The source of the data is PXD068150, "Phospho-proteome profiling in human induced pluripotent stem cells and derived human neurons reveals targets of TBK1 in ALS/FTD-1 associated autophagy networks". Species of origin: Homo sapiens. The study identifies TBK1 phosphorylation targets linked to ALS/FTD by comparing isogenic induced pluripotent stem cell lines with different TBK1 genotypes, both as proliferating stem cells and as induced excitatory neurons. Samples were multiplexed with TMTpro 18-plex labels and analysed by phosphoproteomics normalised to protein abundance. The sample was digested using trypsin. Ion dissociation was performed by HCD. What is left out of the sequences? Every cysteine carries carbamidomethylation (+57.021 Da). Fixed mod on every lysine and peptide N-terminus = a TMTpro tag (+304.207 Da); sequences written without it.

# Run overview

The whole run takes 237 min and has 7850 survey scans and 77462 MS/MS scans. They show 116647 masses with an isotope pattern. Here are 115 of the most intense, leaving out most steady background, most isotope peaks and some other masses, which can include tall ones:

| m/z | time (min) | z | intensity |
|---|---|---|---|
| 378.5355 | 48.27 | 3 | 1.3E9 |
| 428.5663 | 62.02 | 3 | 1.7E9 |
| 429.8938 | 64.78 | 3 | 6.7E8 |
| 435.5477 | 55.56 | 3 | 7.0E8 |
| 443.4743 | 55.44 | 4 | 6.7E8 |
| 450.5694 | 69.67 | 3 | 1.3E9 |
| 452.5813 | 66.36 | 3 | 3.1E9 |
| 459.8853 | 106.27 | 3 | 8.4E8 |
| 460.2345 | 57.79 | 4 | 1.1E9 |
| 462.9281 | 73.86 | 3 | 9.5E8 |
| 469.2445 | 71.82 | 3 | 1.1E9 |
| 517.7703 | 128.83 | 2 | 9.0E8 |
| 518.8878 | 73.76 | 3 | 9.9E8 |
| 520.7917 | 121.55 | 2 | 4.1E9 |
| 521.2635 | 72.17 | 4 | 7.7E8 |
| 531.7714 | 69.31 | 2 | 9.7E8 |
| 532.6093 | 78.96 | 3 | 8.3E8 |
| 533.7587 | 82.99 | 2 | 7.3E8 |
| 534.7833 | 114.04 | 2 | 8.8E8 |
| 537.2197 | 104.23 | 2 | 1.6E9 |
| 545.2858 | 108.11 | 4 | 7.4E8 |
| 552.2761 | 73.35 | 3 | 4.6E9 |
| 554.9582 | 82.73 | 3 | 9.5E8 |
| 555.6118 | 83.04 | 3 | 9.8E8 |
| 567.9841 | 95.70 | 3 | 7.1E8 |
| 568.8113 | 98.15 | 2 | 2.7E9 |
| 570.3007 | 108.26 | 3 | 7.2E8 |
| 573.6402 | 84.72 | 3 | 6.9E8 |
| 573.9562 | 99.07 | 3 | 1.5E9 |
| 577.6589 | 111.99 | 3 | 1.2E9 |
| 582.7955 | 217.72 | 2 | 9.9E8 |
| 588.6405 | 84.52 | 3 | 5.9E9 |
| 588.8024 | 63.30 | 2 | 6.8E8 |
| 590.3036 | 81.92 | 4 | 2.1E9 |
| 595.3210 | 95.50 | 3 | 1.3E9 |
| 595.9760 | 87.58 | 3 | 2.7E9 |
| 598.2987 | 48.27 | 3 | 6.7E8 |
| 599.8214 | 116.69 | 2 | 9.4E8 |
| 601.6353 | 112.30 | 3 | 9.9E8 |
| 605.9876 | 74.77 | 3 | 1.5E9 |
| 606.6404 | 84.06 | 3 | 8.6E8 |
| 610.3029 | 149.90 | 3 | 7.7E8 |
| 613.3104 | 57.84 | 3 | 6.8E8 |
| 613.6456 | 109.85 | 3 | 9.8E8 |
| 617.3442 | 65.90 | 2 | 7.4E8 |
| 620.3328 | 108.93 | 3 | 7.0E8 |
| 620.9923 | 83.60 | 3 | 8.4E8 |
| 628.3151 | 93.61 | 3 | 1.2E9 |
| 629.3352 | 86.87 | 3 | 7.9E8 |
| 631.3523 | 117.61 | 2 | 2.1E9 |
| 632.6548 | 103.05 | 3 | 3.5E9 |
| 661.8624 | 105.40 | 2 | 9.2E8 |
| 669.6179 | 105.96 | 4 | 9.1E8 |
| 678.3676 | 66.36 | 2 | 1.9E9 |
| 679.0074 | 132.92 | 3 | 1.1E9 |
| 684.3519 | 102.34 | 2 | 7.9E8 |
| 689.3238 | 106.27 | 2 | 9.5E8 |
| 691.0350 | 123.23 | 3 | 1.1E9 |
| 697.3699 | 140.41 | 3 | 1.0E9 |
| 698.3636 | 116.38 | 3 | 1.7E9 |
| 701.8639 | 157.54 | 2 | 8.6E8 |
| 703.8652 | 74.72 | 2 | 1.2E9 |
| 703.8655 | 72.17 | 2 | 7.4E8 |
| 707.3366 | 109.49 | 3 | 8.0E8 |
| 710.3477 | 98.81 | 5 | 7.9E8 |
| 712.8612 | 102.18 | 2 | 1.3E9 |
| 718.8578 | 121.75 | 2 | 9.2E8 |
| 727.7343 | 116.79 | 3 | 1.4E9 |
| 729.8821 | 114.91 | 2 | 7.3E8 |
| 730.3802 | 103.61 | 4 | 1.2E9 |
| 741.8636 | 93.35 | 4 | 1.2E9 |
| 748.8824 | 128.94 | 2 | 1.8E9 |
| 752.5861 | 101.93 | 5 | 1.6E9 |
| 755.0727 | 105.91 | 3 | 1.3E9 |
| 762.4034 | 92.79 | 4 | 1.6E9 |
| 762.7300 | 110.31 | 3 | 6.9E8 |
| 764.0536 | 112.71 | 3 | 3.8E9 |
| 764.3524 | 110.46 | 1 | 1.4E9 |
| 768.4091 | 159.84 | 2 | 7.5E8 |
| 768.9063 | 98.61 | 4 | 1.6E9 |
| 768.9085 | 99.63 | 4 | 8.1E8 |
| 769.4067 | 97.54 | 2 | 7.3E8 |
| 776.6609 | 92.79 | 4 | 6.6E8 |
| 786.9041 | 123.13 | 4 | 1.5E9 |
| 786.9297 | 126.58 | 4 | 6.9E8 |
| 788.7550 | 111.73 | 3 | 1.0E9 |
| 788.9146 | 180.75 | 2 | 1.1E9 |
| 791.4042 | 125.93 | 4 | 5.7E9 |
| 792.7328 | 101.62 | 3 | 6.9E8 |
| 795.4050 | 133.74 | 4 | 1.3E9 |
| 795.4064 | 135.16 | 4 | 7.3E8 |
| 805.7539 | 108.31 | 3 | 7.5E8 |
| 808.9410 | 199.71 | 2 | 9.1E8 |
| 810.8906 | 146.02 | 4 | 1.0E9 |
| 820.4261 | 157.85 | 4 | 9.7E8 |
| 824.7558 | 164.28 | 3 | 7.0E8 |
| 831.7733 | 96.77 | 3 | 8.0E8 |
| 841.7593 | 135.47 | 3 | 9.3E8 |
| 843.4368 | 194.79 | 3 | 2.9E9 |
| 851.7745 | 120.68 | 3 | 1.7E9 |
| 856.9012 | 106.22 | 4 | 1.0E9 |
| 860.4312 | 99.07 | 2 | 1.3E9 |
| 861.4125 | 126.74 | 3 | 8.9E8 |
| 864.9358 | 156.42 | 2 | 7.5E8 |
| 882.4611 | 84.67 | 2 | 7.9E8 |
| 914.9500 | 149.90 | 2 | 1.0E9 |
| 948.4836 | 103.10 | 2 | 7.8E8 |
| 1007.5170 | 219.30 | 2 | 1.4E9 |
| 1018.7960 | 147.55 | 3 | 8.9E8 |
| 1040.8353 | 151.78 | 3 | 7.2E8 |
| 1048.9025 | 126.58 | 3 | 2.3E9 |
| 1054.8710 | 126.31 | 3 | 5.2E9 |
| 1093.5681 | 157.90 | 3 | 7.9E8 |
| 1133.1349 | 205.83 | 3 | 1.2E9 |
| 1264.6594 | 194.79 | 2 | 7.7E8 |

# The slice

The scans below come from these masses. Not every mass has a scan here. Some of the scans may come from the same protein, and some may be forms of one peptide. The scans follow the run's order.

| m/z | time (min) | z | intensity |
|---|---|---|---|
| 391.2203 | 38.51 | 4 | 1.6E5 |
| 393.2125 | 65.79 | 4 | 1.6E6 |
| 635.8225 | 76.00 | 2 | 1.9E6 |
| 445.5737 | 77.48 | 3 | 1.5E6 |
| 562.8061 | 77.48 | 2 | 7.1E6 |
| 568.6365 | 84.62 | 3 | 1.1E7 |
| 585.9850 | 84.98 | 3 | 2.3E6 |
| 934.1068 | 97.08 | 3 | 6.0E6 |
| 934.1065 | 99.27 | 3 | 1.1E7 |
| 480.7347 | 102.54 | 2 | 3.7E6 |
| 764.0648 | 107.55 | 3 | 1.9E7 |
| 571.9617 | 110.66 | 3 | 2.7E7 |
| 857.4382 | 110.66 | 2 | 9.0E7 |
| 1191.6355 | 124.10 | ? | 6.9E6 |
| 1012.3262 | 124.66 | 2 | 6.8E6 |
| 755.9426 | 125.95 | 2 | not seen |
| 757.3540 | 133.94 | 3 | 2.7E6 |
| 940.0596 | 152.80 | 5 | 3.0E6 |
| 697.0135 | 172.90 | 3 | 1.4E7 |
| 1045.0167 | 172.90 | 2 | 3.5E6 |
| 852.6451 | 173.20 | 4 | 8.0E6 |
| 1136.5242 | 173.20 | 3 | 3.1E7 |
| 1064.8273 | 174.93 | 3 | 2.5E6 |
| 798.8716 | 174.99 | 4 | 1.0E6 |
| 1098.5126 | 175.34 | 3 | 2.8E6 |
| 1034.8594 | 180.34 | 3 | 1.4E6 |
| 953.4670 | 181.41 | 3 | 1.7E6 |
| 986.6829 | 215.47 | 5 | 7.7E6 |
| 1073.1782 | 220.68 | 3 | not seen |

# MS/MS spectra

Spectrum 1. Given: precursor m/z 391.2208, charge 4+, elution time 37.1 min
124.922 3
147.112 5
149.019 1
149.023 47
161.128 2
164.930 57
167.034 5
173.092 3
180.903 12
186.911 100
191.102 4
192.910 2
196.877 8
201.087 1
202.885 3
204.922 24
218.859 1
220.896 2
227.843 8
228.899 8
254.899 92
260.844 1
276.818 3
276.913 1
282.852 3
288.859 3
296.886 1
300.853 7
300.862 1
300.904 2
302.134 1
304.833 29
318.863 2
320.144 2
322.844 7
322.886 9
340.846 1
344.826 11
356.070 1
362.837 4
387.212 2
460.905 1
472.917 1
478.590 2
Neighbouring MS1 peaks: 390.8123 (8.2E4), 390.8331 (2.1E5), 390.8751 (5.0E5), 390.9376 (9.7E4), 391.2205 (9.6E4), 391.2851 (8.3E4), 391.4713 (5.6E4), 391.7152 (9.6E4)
Ranking: none found

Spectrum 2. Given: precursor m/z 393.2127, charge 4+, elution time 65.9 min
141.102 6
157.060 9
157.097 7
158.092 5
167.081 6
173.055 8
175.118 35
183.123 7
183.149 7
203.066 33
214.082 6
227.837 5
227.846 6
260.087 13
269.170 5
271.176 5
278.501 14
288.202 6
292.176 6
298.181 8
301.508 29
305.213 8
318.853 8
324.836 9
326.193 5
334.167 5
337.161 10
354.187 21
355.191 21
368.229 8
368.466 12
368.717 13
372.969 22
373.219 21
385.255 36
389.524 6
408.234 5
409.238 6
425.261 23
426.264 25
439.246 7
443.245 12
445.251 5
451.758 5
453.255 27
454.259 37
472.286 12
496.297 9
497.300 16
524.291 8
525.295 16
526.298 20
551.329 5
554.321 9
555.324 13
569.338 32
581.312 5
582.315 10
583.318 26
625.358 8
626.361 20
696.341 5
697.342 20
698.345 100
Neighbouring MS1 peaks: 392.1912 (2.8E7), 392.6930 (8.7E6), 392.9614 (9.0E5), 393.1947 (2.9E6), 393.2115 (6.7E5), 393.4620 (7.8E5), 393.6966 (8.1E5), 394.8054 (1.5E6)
Ranking: not identified

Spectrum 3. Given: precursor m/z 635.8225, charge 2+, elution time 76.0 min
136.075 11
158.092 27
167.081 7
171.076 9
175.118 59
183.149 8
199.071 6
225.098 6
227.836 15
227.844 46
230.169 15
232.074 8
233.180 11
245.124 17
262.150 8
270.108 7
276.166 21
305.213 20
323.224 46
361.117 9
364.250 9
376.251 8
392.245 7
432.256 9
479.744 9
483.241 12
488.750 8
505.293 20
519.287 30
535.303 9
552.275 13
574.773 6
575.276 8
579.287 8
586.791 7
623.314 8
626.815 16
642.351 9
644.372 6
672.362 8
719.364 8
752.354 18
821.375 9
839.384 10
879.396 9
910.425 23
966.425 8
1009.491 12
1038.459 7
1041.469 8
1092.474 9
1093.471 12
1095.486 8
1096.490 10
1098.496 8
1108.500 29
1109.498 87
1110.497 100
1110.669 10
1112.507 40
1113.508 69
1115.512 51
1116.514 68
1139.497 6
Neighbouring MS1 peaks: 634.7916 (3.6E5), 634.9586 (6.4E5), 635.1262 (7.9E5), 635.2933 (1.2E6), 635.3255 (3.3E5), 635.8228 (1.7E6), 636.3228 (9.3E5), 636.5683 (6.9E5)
Ranking:
  SCAESAVSR | high, 99%
Protein: Protein-lysine N-methyltransferase SMYD4 (SMYD4, Q8IYR2)
What each peak is: {"y1": 175.12, "y2": 262.15, "y4": 432.26, "y5": 519.29, "y7": 719.36, "y8": 879.40, "b1": 392.25, "b2": 552.28, "b3": 623.31, "b4": 752.35, "b5": 839.38, "b6": 910.43, "b7": 1009.49, "y1-NH3": 158.09, "y2-NH3": 245.12, "b5-H2O": 821.38, "a1": 364.25, "parent-H2O++": 626.82, "internal CAE": 361.12, "cleaved tag": 305.21}

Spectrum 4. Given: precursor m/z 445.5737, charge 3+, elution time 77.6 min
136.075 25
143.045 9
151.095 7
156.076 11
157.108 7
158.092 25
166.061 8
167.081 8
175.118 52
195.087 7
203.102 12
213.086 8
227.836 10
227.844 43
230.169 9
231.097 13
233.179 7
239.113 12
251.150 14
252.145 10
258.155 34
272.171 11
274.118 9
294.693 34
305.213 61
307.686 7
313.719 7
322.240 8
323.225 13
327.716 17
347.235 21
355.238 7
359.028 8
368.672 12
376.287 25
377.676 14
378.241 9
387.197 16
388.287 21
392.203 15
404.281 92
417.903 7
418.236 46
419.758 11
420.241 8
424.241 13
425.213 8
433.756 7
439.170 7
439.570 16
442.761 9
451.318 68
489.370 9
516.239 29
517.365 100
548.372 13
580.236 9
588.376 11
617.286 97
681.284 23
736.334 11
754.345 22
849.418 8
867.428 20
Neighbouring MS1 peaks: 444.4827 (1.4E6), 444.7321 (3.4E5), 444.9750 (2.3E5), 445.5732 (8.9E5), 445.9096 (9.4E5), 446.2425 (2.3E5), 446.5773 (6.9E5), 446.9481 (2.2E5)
Ranking:
  VLHTEEM[Oxidation]R | high, 99%
Protein: Putative protein FAM10A5 (ST13P5, Q8NFI4) (or a close relative)
What each peak is: {"y1": 175.12, "y4": 580.24, "y5": 681.28, "b1": 404.28, "b2": 517.37, "b3++": 327.72, "b4++": 378.24, "b5++": 442.76, "y1-H2O": 157.11, "y1-NH3": 158.09, "y2-CH4SO": 258.16, "y3-CH4SO": 387.20, "y4-CH4SO": 516.24, "y5-CH4SO": 617.29, "y6-CH4SO": 754.35, "y7-CH4SO": 867.43, "b5-H2O++": 433.76, "a1": 376.29, "a2": 489.37, "parent-CH4SO+++": 424.24, "parent-H2O+++": 439.57, "cleaved tag": 305.21}

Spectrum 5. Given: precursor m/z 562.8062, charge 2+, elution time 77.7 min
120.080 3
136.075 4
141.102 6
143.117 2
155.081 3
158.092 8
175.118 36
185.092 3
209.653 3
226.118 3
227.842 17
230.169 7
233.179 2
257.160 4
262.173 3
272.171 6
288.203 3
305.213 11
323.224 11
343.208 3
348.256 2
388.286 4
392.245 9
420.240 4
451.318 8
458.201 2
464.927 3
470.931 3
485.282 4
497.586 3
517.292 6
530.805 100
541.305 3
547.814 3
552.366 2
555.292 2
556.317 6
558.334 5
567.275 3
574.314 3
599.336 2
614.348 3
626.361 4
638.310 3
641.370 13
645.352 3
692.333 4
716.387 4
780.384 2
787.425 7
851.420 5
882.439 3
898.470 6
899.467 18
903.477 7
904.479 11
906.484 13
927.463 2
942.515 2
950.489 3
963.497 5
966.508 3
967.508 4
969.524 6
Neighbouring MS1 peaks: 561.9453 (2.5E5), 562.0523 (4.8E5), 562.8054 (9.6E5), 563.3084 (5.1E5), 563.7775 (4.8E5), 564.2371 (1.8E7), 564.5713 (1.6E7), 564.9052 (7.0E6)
Ranking:
  DM[Oxidation]AAAAVR | high, 99%
Protein: RNA 3'-terminal phosphate cyclase (RTCA, O00442)
What each peak is: {"y1": 175.12, "y6": 558.33, "b1": 420.24, "b2": 567.28, "b3": 638.31, "b5": 780.38, "b6": 851.42, "b7": 950.49, "y1-NH3": 158.09, "y2-NH3": 257.16, "y6-NH3": 541.31, "y7-CH4SO": 641.37, "b3-CH4SO": 574.31, "b4-CH4SO": 645.35, "b5-CH4SO": 716.39, "b6-CH4SO": 787.43, "a1": 392.25, "parent-CH4SO++": 530.81, "cleaved tag": 305.21}

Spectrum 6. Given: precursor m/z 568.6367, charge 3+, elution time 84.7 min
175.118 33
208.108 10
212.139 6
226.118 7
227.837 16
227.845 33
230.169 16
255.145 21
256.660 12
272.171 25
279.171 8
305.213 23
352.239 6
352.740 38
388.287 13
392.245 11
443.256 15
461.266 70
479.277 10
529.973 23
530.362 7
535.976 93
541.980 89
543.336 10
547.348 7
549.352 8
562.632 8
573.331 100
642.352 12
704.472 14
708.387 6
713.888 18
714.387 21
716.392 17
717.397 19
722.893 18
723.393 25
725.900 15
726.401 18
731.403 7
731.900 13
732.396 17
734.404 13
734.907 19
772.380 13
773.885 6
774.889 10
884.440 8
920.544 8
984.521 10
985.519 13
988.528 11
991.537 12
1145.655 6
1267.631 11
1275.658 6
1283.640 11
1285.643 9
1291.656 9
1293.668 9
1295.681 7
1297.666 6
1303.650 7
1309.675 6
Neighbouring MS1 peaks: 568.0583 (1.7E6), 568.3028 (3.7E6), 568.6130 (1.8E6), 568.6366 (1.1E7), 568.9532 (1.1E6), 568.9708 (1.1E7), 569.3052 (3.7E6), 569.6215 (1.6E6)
Ranking:
  SS[Phospho]PQTDKPR | high, 99%
Protein: Disabled homolog 1 (DAB1, O75553)
What each peak is: {"y1": 175.12, "y2": 272.17, "y3": 704.47, "y3++": 352.74, "y5": 920.54, "y7": 1145.66, "y7++": 573.33, "b1": 392.25, "y2-NH3": 255.15, "b2-H3PO4": 461.27, "parent-H3PO4+++": 535.98, "parent-H2O+++": 562.63, "cleaved tag": 305.21}

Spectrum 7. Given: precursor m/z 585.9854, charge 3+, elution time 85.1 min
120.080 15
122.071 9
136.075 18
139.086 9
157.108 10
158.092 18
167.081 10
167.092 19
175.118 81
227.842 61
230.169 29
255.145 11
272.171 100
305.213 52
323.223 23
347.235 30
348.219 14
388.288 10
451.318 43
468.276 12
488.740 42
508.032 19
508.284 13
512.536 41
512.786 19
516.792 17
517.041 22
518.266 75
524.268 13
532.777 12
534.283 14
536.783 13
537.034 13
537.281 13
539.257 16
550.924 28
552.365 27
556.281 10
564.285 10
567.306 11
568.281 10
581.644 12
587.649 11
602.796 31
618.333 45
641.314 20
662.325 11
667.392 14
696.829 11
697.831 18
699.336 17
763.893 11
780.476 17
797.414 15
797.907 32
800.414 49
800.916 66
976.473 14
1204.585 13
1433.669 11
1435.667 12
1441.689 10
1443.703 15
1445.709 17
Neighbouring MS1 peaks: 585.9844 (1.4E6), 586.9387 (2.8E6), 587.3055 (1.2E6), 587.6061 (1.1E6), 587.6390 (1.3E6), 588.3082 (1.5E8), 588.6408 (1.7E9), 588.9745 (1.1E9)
Ranking:
  NDRGNDLDTK | fairly high, 90%
Protein: Lipopolysaccharide-responsive and beige-like anchor protein (LRBA, P50851)
What each peak is: {"y1": 451.32, "y2": 552.37, "y3": 667.39, "y4": 780.48, "b2": 534.28, "b6": 976.47, "b6++": 488.74, "b8": 1204.59, "b8++": 602.80, "cleaved tag": 305.21}

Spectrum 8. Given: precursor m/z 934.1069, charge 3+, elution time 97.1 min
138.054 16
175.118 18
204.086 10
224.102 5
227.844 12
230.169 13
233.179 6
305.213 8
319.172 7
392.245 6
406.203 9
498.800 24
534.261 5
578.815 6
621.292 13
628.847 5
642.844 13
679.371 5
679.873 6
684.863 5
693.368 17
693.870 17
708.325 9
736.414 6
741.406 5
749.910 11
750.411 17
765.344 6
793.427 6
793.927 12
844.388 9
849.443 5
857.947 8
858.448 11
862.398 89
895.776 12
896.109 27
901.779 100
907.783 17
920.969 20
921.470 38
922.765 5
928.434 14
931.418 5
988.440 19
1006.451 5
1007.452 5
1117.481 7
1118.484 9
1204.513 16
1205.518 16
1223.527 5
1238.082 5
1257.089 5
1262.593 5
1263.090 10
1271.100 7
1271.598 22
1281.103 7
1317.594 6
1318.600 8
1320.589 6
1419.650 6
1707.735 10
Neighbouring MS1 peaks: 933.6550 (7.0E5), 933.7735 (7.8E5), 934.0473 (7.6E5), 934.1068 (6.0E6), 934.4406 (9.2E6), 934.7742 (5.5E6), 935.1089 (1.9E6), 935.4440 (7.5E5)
Ranking:
  SKGDCQTLSEGS[Phospho]PGSSQSGSR | high, 99%
Protein: E3 ubiquitin-protein ligase TRIM37 (TRIM37, O94972)
What each peak is: {"y1": 175.12, "y3": 319.17, "y4": 406.20, "y5": 534.26, "y6": 621.29, "y7": 708.33, "y8": 765.34, "y9": 862.40, "b1": 392.25, "b4++": 498.80, "b5++": 578.82, "b6++": 642.84, "b7++": 693.37, "b8++": 749.91, "b9++": 793.43, "b10++": 857.95, "y9-H2O": 844.39, "y10-H3PO4": 931.42, "y11-H3PO4": 988.44, "y12-H3PO4": 1117.48, "y13-H3PO4": 1204.51, "y14-H3PO4": 1317.59, "b12-H3PO4++": 920.97, "parent-NH3+++": 928.43, "cleaved tag": 305.21, "b7++ isotope": 693.87, "b8++ isotope": 750.41, "b10++ isotope": 858.45, "b12-H3PO4++ isotope": 921.47, "y12-H3PO4 isotope": 1118.48, "y13-H3PO4 isotope": 1205.52, "y14-H3PO4 isotope": 1318.60}

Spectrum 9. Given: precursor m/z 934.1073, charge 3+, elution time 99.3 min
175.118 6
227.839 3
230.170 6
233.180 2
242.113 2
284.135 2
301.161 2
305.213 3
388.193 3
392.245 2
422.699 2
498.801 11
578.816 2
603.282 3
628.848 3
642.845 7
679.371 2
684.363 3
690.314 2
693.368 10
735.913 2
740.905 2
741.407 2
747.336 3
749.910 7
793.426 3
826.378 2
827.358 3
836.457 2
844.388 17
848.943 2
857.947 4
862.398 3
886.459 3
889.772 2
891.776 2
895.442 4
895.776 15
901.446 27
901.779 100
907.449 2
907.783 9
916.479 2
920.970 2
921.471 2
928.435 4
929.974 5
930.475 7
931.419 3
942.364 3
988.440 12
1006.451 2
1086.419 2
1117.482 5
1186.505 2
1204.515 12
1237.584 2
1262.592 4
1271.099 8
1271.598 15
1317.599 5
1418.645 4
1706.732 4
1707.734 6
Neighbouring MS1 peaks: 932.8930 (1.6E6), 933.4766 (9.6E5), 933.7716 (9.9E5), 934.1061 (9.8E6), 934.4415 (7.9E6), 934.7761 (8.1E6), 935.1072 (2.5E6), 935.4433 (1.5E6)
Same precursor as scan 8, but 2 min later. A modification may sit on another residue here, which would move the fragments between the two sites. Recurring here: scan 8's b4++, b5++, b6++, b7++, b8++, b9++, b10++ and y1.
Ranking:
  SKGDCQTLSEGSPGSSQSGS[Phospho]R | medium, 70%
  SKGDCQTLSEGSPGSSQS[Phospho]GSR | very low, 25%
Localization is not certain.
Protein: E3 ubiquitin-protein ligase TRIM37 (TRIM37, O94972)
What each peak is (best match): {"y1": 175.12, "y9": 942.36, "y11": 1086.42, "b1": 392.25, "b4++": 498.80, "b5++": 578.82, "b6++": 642.85, "b7++": 693.37, "b8++": 749.91, "b9++": 793.43, "b10++": 857.95, "b11++": 886.46, "b12++": 929.97, "y3-H3PO4": 301.16, "y4-H3PO4": 388.19, "y6-H3PO4": 603.28, "y7-H3PO4": 690.31, "y8-H3PO4": 747.34, "y9-H3PO4": 844.39, "y9-H3PO4++": 422.70, "y10-H3PO4": 931.42, "y11-H3PO4": 988.44, "y12-H3PO4": 1117.48, "y13-H3PO4": 1204.52, "y14-H3PO4": 1317.60, "y15-H3PO4": 1418.65, "y17-H3PO4": 1706.73, "b7-H2O++": 684.36, "b8-H2O++": 740.91, "b10-H2O++": 848.94, "b12-H2O++": 920.97, "parent-H3PO4+++": 901.45, "parent-NH3+++": 928.44, "internal GSP": 242.11, "cleaved tag": 305.21, "b8-H2O++ isotope": 741.41, "b12-H2O++ isotope": 921.47, "b12++ isotope": 930.48, "y17-H3PO4 isotope": 1707.73}

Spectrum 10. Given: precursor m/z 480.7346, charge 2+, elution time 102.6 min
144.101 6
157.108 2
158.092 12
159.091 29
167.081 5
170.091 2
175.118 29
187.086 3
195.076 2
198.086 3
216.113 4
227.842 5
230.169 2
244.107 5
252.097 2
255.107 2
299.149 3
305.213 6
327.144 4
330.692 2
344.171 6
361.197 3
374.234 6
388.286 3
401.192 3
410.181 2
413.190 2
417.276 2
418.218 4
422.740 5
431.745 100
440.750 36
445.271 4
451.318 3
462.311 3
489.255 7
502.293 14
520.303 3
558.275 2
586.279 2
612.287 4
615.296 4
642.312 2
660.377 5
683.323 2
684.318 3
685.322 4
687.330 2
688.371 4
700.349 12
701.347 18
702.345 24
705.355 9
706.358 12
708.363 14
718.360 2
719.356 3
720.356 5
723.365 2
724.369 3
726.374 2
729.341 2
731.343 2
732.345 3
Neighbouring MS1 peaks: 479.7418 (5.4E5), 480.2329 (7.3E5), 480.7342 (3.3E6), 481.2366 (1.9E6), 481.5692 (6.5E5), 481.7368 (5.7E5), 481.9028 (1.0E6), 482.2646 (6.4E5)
Ranking: no confident match

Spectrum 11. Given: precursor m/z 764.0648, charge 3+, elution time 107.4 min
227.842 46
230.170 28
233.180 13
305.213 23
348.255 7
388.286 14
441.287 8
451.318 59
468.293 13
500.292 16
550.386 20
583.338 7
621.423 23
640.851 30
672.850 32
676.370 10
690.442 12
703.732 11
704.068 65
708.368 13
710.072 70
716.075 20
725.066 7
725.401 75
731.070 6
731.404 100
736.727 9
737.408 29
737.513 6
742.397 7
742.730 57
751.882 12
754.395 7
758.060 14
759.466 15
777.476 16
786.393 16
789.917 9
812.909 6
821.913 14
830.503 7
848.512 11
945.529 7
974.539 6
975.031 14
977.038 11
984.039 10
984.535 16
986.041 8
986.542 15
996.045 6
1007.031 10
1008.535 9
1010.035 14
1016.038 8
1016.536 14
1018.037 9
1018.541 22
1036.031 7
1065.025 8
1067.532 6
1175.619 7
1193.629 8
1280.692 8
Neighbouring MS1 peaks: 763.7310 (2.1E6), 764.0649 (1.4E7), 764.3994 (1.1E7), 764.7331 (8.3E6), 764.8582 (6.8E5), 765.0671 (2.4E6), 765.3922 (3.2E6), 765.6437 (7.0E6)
Ranking:
  KM[Oxidation]DETDASS[Phospho]AVK | high, 98%
Protein: TAR DNA-binding protein 43 (TARDBP, Q13148)
What each peak is: {"y1": 451.32, "y2": 550.39, "y3": 621.42, "b1": 737.51, "b3++": 500.29, "b6++": 672.85, "b7++": 708.37, "b8++": 751.88, "y4-H3PO4": 690.44, "y5-H3PO4": 777.48, "y6-H3PO4": 848.51, "y9-H3PO4": 1193.63, "b6-CH4SO": 1280.69, "b9-H3PO4++": 786.39, "b10-H3PO4++": 821.91, "parent-H3PO4+++": 731.40, "parent-CH4SO+++": 742.73, "parent-H2O+++": 758.06, "cleaved tag": 305.21}

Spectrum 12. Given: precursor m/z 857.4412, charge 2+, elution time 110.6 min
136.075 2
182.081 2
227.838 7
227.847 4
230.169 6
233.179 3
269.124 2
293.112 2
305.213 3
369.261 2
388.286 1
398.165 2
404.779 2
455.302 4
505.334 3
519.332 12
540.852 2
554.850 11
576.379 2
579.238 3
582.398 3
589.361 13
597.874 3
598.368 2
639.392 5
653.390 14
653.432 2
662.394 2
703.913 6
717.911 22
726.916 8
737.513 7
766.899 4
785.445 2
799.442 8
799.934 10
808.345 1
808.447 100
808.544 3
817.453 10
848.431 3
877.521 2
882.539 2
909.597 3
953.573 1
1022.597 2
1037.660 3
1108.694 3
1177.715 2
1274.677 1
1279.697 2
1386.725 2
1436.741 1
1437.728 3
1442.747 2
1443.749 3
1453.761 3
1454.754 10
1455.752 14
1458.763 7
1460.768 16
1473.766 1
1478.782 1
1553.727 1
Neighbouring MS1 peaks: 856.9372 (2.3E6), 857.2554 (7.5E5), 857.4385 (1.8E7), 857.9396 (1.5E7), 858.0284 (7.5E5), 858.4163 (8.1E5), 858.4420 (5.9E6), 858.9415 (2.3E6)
Ranking:
  KATQAS[Phospho]QEY | high, 99%
Protein: Histone H2AX (H2AX, P16104)
What each peak is: {"y1": 182.08, "b1": 737.51, "b2": 808.54, "b3": 909.60, "b4": 1037.66, "b4++": 519.33, "b5": 1108.69, "b5++": 554.85, "b8++": 766.90, "y2-H2O": 293.11, "y5-H3PO4": 579.24, "y7-H3PO4": 808.35, "b6-H3PO4": 1177.72, "b6-H3PO4++": 589.36, "b7-NH3": 1386.73, "b7-H3PO4++": 653.39, "b8-H3PO4++": 717.91, "parent-H3PO4++": 808.45, "parent-H2O++": 848.43, "Imm-Y": 136.08, "cleaved tag": 305.21}

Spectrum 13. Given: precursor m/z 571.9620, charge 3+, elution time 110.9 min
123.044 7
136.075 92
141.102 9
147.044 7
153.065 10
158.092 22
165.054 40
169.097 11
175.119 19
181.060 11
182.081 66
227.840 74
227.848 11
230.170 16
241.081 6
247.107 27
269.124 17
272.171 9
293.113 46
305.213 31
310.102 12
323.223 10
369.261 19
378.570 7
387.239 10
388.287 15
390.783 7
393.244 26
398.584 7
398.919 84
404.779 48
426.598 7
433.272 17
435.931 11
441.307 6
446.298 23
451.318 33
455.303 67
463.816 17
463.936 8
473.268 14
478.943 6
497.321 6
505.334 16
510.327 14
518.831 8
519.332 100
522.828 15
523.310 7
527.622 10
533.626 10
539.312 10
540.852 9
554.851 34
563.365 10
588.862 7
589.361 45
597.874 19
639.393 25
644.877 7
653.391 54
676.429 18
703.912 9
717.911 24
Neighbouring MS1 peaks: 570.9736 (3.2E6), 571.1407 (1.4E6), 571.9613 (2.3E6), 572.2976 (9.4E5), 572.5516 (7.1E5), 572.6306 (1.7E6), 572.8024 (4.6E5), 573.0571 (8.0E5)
The same neutral mass as scan 12, in a different charge state and at about the same time. The peaks in common include that scan's b4++, b5++ and y1.
Ranking:
  KATQAS[Phospho]QEY | high, 98%
Protein: Histone H2AX (H2AX, P16104)
What each peak is: {"y1": 182.08, "b1++": 369.26, "b2++": 404.78, "b3++": 455.30, "b4++": 519.33, "b5++": 554.85, "y2-H2O": 293.11, "b3-H2O++": 446.30, "b4-H2O++": 510.33, "b6-H3PO4++": 589.36, "b7-H3PO4++": 653.39, "b8-H3PO4++": 717.91, "Imm-Y": 136.08, "cleaved tag": 305.21}

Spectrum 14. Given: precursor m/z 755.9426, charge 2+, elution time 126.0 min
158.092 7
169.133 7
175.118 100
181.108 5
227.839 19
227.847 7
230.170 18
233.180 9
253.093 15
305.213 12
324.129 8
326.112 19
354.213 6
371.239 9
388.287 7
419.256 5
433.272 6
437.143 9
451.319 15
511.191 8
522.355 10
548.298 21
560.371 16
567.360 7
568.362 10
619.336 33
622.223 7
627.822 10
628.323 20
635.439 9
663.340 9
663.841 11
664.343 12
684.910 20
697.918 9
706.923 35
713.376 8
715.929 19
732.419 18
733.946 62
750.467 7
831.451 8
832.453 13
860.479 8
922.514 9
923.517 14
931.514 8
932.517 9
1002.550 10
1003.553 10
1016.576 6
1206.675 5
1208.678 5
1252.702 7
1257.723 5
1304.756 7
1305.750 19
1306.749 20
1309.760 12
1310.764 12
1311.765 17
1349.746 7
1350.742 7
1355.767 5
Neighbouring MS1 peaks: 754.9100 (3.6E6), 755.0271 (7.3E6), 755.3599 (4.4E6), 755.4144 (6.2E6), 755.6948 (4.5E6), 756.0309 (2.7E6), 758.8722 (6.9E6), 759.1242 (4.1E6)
Ranking: unidentified

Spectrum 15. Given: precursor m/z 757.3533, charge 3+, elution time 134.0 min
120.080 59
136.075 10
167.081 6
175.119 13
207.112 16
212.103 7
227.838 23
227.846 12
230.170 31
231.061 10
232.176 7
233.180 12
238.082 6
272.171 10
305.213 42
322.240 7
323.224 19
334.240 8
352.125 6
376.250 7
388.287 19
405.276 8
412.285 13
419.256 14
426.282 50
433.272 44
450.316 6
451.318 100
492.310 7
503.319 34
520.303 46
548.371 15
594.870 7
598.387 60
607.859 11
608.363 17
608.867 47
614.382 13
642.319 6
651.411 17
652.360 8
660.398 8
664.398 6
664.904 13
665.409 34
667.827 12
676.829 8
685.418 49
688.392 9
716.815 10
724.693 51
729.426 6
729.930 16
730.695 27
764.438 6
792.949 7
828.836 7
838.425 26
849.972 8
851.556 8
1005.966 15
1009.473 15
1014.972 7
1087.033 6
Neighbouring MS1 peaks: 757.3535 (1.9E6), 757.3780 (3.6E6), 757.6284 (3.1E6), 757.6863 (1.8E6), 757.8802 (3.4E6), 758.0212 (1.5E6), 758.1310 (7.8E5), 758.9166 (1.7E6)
Ranking:
  AFEADYGRS[Phospho]CDYK | fairly high, 95%
Protein: Mitogen-activated protein kinase 4 (MAPK4, P31152)
What each peak is: {"y1": 451.32, "y2": 614.38, "y8++": 716.82, "b1": 376.25, "b3": 652.36, "b5": 838.43, "b11++": 828.84, "y8-H3PO4++": 667.83, "b9-H3PO4++": 642.32, "parent-H3PO4+++": 724.69, "Imm-F": 120.08, "Imm-Y": 136.08, "cleaved tag": 305.21}

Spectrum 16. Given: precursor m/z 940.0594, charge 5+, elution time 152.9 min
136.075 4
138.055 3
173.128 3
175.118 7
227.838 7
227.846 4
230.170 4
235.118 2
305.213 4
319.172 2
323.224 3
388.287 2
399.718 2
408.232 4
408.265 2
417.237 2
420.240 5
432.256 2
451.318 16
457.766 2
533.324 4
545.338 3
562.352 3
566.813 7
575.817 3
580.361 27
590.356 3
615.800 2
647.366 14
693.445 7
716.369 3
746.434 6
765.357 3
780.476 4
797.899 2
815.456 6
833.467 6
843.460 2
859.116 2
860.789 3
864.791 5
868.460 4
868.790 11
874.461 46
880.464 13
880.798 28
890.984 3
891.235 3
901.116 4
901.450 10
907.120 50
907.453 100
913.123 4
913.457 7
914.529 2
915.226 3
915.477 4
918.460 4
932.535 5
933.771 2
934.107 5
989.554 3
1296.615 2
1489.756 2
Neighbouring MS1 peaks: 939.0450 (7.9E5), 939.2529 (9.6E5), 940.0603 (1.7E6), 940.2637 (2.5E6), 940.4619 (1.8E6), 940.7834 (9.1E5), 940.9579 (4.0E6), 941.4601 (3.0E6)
Ranking:
  DINVSVGSQQPDT[Phospho]KDSPVCPHFTTN[Deamidated]GNENSSIEK with an M+1 precursor | very low, 35%
  DINVSVGSQQPDTKDS[Phospho]PVCPHFTTNGNENSSIEK with an M+2 precursor | very low, 20%
  DINVSVGSQQPDT[Phospho]KDSPVCPHFTTNGN[Deamidated]ENSSIEK with an M+1 precursor | very low, 5%
  DINVSVGS[Phospho]QQPDTKDSPVCPHFTTNGNENSSIEK with an M+2 precursor | very low, 5%
Protein: Lipopolysaccharide-responsive and beige-like anchor protein (LRBA, P50851), if the peptide is right
What each peak is (best match): {"y1": 451.32, "y2": 580.36, "y3": 693.45, "y4": 780.48, "b1": 420.24, "b2": 533.32, "b3": 647.37, "b4": 746.43, "b5": 833.47, "b6": 932.54, "b7": 989.55, "y2-H2O": 562.35, "b5-H2O": 815.46, "b6-H2O": 914.53, "cleaved tag": 305.21}

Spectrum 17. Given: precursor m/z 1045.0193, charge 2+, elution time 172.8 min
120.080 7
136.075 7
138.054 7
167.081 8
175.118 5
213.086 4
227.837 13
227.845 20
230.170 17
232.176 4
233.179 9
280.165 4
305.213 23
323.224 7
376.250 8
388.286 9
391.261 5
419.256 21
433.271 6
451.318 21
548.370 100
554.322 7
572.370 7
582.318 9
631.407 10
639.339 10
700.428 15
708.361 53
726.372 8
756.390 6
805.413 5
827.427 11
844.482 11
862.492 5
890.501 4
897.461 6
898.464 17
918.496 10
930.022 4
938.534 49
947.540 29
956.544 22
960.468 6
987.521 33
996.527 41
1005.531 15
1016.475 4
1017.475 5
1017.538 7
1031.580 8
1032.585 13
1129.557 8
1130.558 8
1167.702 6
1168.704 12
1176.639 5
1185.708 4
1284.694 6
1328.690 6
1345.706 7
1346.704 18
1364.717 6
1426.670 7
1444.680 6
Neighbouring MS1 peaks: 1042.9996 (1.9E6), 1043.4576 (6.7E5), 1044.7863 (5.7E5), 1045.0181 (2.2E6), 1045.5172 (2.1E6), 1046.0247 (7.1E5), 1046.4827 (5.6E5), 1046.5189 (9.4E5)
Ranking:
  NYGS[Phospho]PLISGST[Phospho]PK | fairly high, 85%
  NYGS[Phospho]PLISGS[Phospho]TPK | very low, 5%
Localization is not certain.
Protein: Mediator of RNA polymerase II transcription subunit 1 (MED1, Q15648)
What each peak is (best match): {"y1": 451.32, "y2": 548.37, "y6": 960.47, "b1": 419.26, "b2": 582.32, "b3": 639.34, "b6": 1016.48, "b7": 1129.56, "y3-H3PO4": 631.41, "y6-H3PO4": 862.49, "y9-H3PO4": 1185.71, "b4-H3PO4": 708.36, "b5-H3PO4": 805.41, "b6-H3PO4": 918.50, "b7-H3PO4": 1031.58, "a1": 391.26, "a2": 554.32, "Imm-Y": 136.08, "cleaved tag": 305.21, "b6 isotope": 1017.48, "b7 isotope": 1130.56}

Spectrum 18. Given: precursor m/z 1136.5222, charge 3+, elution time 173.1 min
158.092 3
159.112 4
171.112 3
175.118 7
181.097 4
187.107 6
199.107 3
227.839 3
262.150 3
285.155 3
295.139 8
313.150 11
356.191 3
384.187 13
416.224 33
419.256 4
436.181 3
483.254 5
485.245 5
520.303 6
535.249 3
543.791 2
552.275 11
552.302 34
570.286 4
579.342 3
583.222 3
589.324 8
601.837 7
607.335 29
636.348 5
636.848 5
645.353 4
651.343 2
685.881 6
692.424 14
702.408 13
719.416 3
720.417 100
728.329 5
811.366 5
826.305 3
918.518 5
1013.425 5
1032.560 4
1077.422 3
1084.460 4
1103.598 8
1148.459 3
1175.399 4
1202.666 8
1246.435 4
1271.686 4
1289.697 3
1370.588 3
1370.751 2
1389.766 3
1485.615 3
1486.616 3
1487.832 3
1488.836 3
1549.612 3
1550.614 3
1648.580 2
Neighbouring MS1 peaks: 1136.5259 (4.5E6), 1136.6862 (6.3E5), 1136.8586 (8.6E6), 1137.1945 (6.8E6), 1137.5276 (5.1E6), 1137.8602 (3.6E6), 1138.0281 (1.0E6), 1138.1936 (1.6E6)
Ranking:
  NTSIPTNAVSVVSSVDSAQASDM[Oxidation]GGES[Phospho]PGSR | high, 99%
Protein: Lipopolysaccharide-responsive and beige-like anchor protein (LRBA, P50851)
What each peak is: {"y1": 175.12, "y2": 262.15, "y4": 416.22, "y5": 583.22, "y8": 826.31, "y11": 1175.40, "y12": 1246.44, "b1": 419.26, "b2": 520.30, "b3": 607.34, "b4": 720.42, "b6": 918.52, "b7": 1032.56, "b8": 1103.60, "b9": 1202.67, "b10": 1289.70, "b12": 1487.83, "y1-NH3": 158.09, "y5-H3PO4": 485.25, "y8-H3PO4": 728.33, "y11-H3PO4": 1077.42, "y12-H3PO4": 1148.46, "y16-H3PO4": 1549.61, "b3-H2O": 589.32, "b4-H2O": 702.41, "b10-H2O": 1271.69, "b11-H2O": 1370.75, "a3": 579.34, "a4": 692.42, "internal VS-CO": 159.11, "internal AV": 171.11, "internal PT-H2O": 181.10, "internal VS": 187.11, "internal PT": 199.11, "internal NAV": 285.16, "internal PTN-H2O": 295.14, "internal PTN": 313.15, "internal PTNA": 384.19, "internal PTNAV": 483.25, "internal PTNAVS": 570.29, "b12 isotope": 1488.84, "y16-H3PO4 isotope": 1550.61}

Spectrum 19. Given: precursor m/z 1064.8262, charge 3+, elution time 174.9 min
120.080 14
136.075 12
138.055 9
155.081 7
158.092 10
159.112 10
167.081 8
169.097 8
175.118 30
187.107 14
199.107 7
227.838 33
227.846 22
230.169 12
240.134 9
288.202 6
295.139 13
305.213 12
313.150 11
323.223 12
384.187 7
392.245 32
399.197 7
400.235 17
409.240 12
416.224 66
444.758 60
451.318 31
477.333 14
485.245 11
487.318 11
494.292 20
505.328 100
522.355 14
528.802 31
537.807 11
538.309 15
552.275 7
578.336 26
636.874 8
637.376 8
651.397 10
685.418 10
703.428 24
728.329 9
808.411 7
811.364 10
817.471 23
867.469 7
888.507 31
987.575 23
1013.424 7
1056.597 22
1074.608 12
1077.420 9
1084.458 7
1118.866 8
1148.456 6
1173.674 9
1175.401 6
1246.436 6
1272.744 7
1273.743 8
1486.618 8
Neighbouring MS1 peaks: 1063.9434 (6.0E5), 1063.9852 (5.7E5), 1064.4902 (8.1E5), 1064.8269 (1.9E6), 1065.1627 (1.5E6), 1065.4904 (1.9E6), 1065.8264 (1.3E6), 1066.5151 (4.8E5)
Against scan 18, this peptide measures about 215.09 Da lighter. The peaks in common include scan 18's y1, y4, y11 and y12. Moved by the same mass: scan 18's b3 to 392.25 (b1 here), b4 to 505.33 (b2 here), b6 to 703.43 (b4 here), b7 to 817.47 (b5 here), b8 to 888.51 (b6 here).
Ranking:
  SIPTNAVSVVSSVDSAQASDM[Oxidation]GGES[Phospho]PGSR | high, 99%
Protein: Lipopolysaccharide-responsive and beige-like anchor protein (LRBA, P50851)
What each peak is: {"y1": 175.12, "y4": 416.22, "y11": 1175.40, "y12": 1246.44, "b1": 392.25, "b2": 505.33, "b4": 703.43, "b5": 817.47, "b6": 888.51, "b7": 987.58, "b8": 1074.61, "b9": 1173.67, "b10": 1272.74, "y1-NH3": 158.09, "y4-NH3": 399.20, "y5-H3PO4": 485.25, "y8-H3PO4": 728.33, "y11-H3PO4": 1077.42, "y12-H3PO4": 1148.46, "b2-H2O": 487.32, "b4-H2O": 685.42, "b8-H2O": 1056.60, "a2": 477.33, "internal PG": 155.08, "internal VS-CO": 159.11, "internal VS-H2O": 169.10, "internal VS": 187.11, "internal PT": 199.11, "internal PTN-H2O": 295.14, "internal PTN": 313.15, "internal PTNA": 384.19, "cleaved tag": 305.21, "b10 isotope": 1273.74}

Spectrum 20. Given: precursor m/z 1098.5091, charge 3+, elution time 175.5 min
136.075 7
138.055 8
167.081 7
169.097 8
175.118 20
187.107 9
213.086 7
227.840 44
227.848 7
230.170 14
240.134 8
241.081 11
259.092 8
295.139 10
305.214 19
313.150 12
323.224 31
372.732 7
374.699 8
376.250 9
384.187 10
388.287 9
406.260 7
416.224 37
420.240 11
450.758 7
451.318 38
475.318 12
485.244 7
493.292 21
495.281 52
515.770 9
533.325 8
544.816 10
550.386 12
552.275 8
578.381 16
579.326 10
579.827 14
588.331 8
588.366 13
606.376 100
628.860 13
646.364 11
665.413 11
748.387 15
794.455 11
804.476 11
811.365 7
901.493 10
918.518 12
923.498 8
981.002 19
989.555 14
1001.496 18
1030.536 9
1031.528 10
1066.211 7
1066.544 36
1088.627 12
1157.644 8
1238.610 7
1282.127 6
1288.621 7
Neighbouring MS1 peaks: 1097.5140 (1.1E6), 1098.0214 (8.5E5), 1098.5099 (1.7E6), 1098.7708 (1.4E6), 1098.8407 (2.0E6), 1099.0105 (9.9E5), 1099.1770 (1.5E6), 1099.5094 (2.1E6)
Against scan 19, this peptide measures about 101.05 Da heavier. Recurring here: scan 19's y1 and y4. Moved by the same mass: scan 19's b1 to 493.29 (b2 here), b2 to 606.38 (b3 here), b4 to 804.48 (b5 here), b5 to 918.52 (b6 here), b6 to 989.56 (b7 here).
Ranking:
  TSIPTNAVSVVSSVDSAQASDM[Oxidation]GGES[Phospho]PGSR | low, 60%
  TSIPTNAVS[Phospho]VVSSVDSAQASDM[Oxidation]GGESPGSR | very low, 25%
Localization is not certain.
Protein: Lipopolysaccharide-responsive and beige-like anchor protein (LRBA, P50851)
What each peak is (best match): {"y1": 175.12, "y4": 416.22, "b1": 406.26, "b2": 493.29, "b3": 606.38, "b5": 804.48, "b6": 918.52, "b7": 989.56, "b8": 1088.63, "y5-H3PO4": 485.24, "b3-H2O": 588.37, "b6-NH3": 901.49, "b9-H2O": 1157.64, "a3": 578.38, "internal PTN-H2O": 295.14, "internal PTN": 313.15, "internal PTNA": 384.19, "cleaved tag": 305.21}

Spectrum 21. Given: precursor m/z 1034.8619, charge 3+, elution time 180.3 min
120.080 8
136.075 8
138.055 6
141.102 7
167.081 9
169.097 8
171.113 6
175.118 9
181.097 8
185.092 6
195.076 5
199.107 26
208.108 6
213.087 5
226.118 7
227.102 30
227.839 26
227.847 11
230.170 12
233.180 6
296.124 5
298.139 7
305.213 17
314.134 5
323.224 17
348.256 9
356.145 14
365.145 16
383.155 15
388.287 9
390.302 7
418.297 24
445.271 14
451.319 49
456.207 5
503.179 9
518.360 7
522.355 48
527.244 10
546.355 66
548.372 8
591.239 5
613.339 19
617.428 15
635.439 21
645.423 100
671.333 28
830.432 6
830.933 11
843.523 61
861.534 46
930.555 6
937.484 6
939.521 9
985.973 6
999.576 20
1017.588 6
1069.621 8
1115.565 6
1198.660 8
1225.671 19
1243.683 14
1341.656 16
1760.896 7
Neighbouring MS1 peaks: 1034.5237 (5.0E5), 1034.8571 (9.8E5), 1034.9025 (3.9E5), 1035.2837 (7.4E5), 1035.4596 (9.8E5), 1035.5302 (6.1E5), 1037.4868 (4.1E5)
Ranking:
  LQVPTPEEM[Oxidation]SNLTPESS[Phospho]PELAK with an M+1 precursor | fairly high, 90%
  LQVPTPEEM[Oxidation]SNLTPES[Phospho]SPELAK with an M+1 precursor | very low, 5%
Localization is not certain.
Protein: Serine/threonine-protein kinase BRSK2 (BRSK2, Q8IWQ3)
What each peak is (best match): {"y1": 451.32, "y2": 522.36, "y3": 635.44, "y5": 861.53, "y7": 1115.57, "y9": 1341.66, "y9++": 671.33, "b1": 418.30, "b2": 546.36, "b3": 645.42, "b5": 843.52, "b7": 1069.62, "b8": 1198.66, "b13": 1760.90, "y6-H3PO4": 930.56, "y7-H3PO4": 1017.59, "y9-H3PO4": 1243.68, "a1": 390.30, "a2": 518.36, "a3": 617.43, "internal PT-CO": 171.11, "internal PT-H2O": 181.10, "internal PT": 199.11, "internal PE": 227.10, "internal PES-H2O": 296.12, "internal PES": 314.13, "internal PEE": 356.15, "internal PEEM[Oxidation]": 503.18, "cleaved tag": 305.21}

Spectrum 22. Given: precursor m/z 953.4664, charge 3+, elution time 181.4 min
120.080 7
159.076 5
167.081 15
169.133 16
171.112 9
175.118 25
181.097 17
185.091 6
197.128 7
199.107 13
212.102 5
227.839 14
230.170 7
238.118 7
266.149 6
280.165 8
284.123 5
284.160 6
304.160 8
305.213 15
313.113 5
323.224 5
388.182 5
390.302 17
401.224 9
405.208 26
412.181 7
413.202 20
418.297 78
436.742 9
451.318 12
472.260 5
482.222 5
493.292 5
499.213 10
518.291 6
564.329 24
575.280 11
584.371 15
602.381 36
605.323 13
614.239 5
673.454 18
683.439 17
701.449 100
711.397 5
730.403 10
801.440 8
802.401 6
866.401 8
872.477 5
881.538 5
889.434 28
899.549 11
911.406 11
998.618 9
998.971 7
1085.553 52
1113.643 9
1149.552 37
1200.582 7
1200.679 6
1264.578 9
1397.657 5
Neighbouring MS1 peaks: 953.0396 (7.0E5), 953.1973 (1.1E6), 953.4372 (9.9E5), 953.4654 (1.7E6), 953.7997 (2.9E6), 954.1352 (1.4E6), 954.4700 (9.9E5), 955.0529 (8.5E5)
Ranking:
  LPSVPTVDSVS[Phospho]QDPVSNM[Oxidation]SITER | fairly high, 85%
  LPSVPTVDS[Phospho]VSQDPVSNM[Oxidation]SITER | very low, 10%
Localization is not certain.
Protein: Lipopolysaccharide-responsive and beige-like anchor protein (LRBA, P50851)
What each peak is (best match): {"y1": 175.12, "y2": 304.16, "y3": 405.21, "y4": 518.29, "y5": 605.32, "y7": 866.40, "y10": 1149.55, "y10++": 575.28, "y11": 1264.58, "b1": 418.30, "b3": 602.38, "b4": 701.45, "b6": 899.55, "b7": 998.62, "b8": 1113.64, "b9": 1200.68, "y3-NH3": 388.18, "y7-CH4SO": 802.40, "y8-CH4SO": 889.43, "y10-CH4SO": 1085.55, "y11-CH4SO": 1200.58, "b3-H2O": 584.37, "b4-H2O": 683.44, "b6-H2O": 881.54, "a1": 390.30, "a4": 673.45, "internal PS-H2O": 167.08, "internal VP-CO": 169.13, "internal PT-CO": 171.11, "internal PT-H2O": 181.10, "internal PS": 185.09, "internal VP": 197.13, "internal PT": 199.11, "internal PSV-H2O": 266.15, "internal PSV": 284.16, "internal PTVD": 413.20, "cleaved tag": 305.21}

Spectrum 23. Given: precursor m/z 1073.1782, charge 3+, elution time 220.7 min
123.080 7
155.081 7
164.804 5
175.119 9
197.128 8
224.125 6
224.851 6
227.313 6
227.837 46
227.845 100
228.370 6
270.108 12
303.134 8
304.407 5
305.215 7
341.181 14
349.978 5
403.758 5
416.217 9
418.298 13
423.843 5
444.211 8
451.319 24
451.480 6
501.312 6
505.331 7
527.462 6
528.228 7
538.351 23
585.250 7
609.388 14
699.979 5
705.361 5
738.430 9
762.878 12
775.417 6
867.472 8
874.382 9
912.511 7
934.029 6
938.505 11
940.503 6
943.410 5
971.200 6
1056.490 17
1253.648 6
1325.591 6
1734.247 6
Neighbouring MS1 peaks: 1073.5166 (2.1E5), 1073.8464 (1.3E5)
Ranking:
  LSS[Phospho]SDS[Phospho]IGPDVTDILSDIAEEASK | low, 50%
  LSSS[Phospho]DS[Phospho]IGPDVTDILSDIAEEASK | low, 40%
Localization is not certain.
Protein: Mediator of RNA polymerase II transcription subunit 1 (MED1, Q15648)
What each peak is (best match): {"y1": 451.32, "y2": 538.35, "y3": 609.39, "y4": 738.43, "y5": 867.47, "y6": 938.51, "y9": 1253.65, "b1": 418.30, "b2": 505.33, "b5": 874.38, "b6-H3PO4": 943.41, "b7-H3PO4": 1056.49, "b10-H3PO4": 1325.59, "internal GPD": 270.11, "internal PDVTD": 528.23, "cleaved tag": 305.22}

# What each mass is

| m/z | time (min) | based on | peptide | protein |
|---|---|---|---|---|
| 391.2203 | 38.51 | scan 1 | not assigned | - |
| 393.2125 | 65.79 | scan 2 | not assigned | - |
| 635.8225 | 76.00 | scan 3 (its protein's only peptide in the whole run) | SCAESAVSR | SMYD4 (rests on one peptide) |
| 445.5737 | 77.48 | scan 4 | VLHTEEM[Oxidation]R | ST13P5 (or a close relative) |
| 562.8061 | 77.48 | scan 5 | DM[Oxidation]AAAAVR | RTCA |
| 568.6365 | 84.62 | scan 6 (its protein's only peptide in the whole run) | SS[Phospho]PQTDKPR | DAB1 (rests on one peptide) |
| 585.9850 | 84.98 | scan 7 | NDRGNDLDTK | LRBA |
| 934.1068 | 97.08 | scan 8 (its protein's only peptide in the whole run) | SKGDCQTLSEGS[Phospho]PGSSQSGSR | TRIM37 (rests on one peptide) |
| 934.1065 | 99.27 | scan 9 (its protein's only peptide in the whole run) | SKGDCQTLSEGSPGSSQSGS[Phospho]R (site uncertain) | TRIM37 (rests on one peptide) |
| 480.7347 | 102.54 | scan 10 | not assigned | - |
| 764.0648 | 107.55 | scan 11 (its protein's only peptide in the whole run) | KM[Oxidation]DETDASS[Phospho]AVK | TARDBP (rests on one peptide) |
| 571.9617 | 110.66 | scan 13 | KATQAS[Phospho]QEY | H2AX |
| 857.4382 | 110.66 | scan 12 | KATQAS[Phospho]QEY | H2AX |
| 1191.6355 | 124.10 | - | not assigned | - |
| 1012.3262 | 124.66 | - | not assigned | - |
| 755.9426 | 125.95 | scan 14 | not assigned | - |
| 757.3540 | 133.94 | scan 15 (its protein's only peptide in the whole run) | AFEADYGRS[Phospho]CDYK | MAPK4 (rests on one peptide) |
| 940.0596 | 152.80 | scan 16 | DINVSVGSQQPDT[Phospho]KDSPVCPHFTTN[Deamidated]GNENSSIEK with an M+1 precursor (only a guess) | LRBA, if the peptide is right |
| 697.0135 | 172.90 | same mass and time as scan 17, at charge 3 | NYGS[Phospho]PLISGST[Phospho]PK (site uncertain) | MED1 |
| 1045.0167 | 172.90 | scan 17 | NYGS[Phospho]PLISGST[Phospho]PK (site uncertain) | MED1 |
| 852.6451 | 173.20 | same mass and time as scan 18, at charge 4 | NTSIPTNAVSVVSSVDSAQASDM[Oxidation]GGES[Phospho]PGSR | LRBA |
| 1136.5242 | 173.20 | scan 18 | NTSIPTNAVSVVSSVDSAQASDM[Oxidation]GGES[Phospho]PGSR | LRBA |
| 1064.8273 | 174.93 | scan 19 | SIPTNAVSVVSSVDSAQASDM[Oxidation]GGES[Phospho]PGSR | LRBA |
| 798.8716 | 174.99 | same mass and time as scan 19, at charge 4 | SIPTNAVSVVSSVDSAQASDM[Oxidation]GGES[Phospho]PGSR | LRBA |
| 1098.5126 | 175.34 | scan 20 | TSIPTNAVSVVSSVDSAQASDM[Oxidation]GGES[Phospho]PGSR (site uncertain) | LRBA |
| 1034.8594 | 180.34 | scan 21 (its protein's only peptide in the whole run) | LQVPTPEEM[Oxidation]SNLTPESS[Phospho]PELAK with an M+1 precursor (site uncertain) | BRSK2 (rests on one peptide) |
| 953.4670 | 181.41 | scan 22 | LPSVPTVDSVS[Phospho]QDPVSNM[Oxidation]SITER (site uncertain) | LRBA |
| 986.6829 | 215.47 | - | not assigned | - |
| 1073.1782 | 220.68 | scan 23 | LSS[Phospho]SDS[Phospho]IGPDVTDILSDIAEEASK (site uncertain) | MED1 |

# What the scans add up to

- Scans 7, 18, 19, 20 and 22: 5 peptides of Lipopolysaccharide-responsive and beige-like anchor protein (LRBA, P50851). These scans cover residues 1656-1665, 1741-1771 and 1777-1799 of its 2863 residues. Scan 16 may belong here too.
- Scans 17 and 23: 2 peptides of Mediator of RNA polymerase II transcription subunit 1 (MED1, Q15648). These scans cover residues 769-792 and 1430-1442 of its 1581 residues.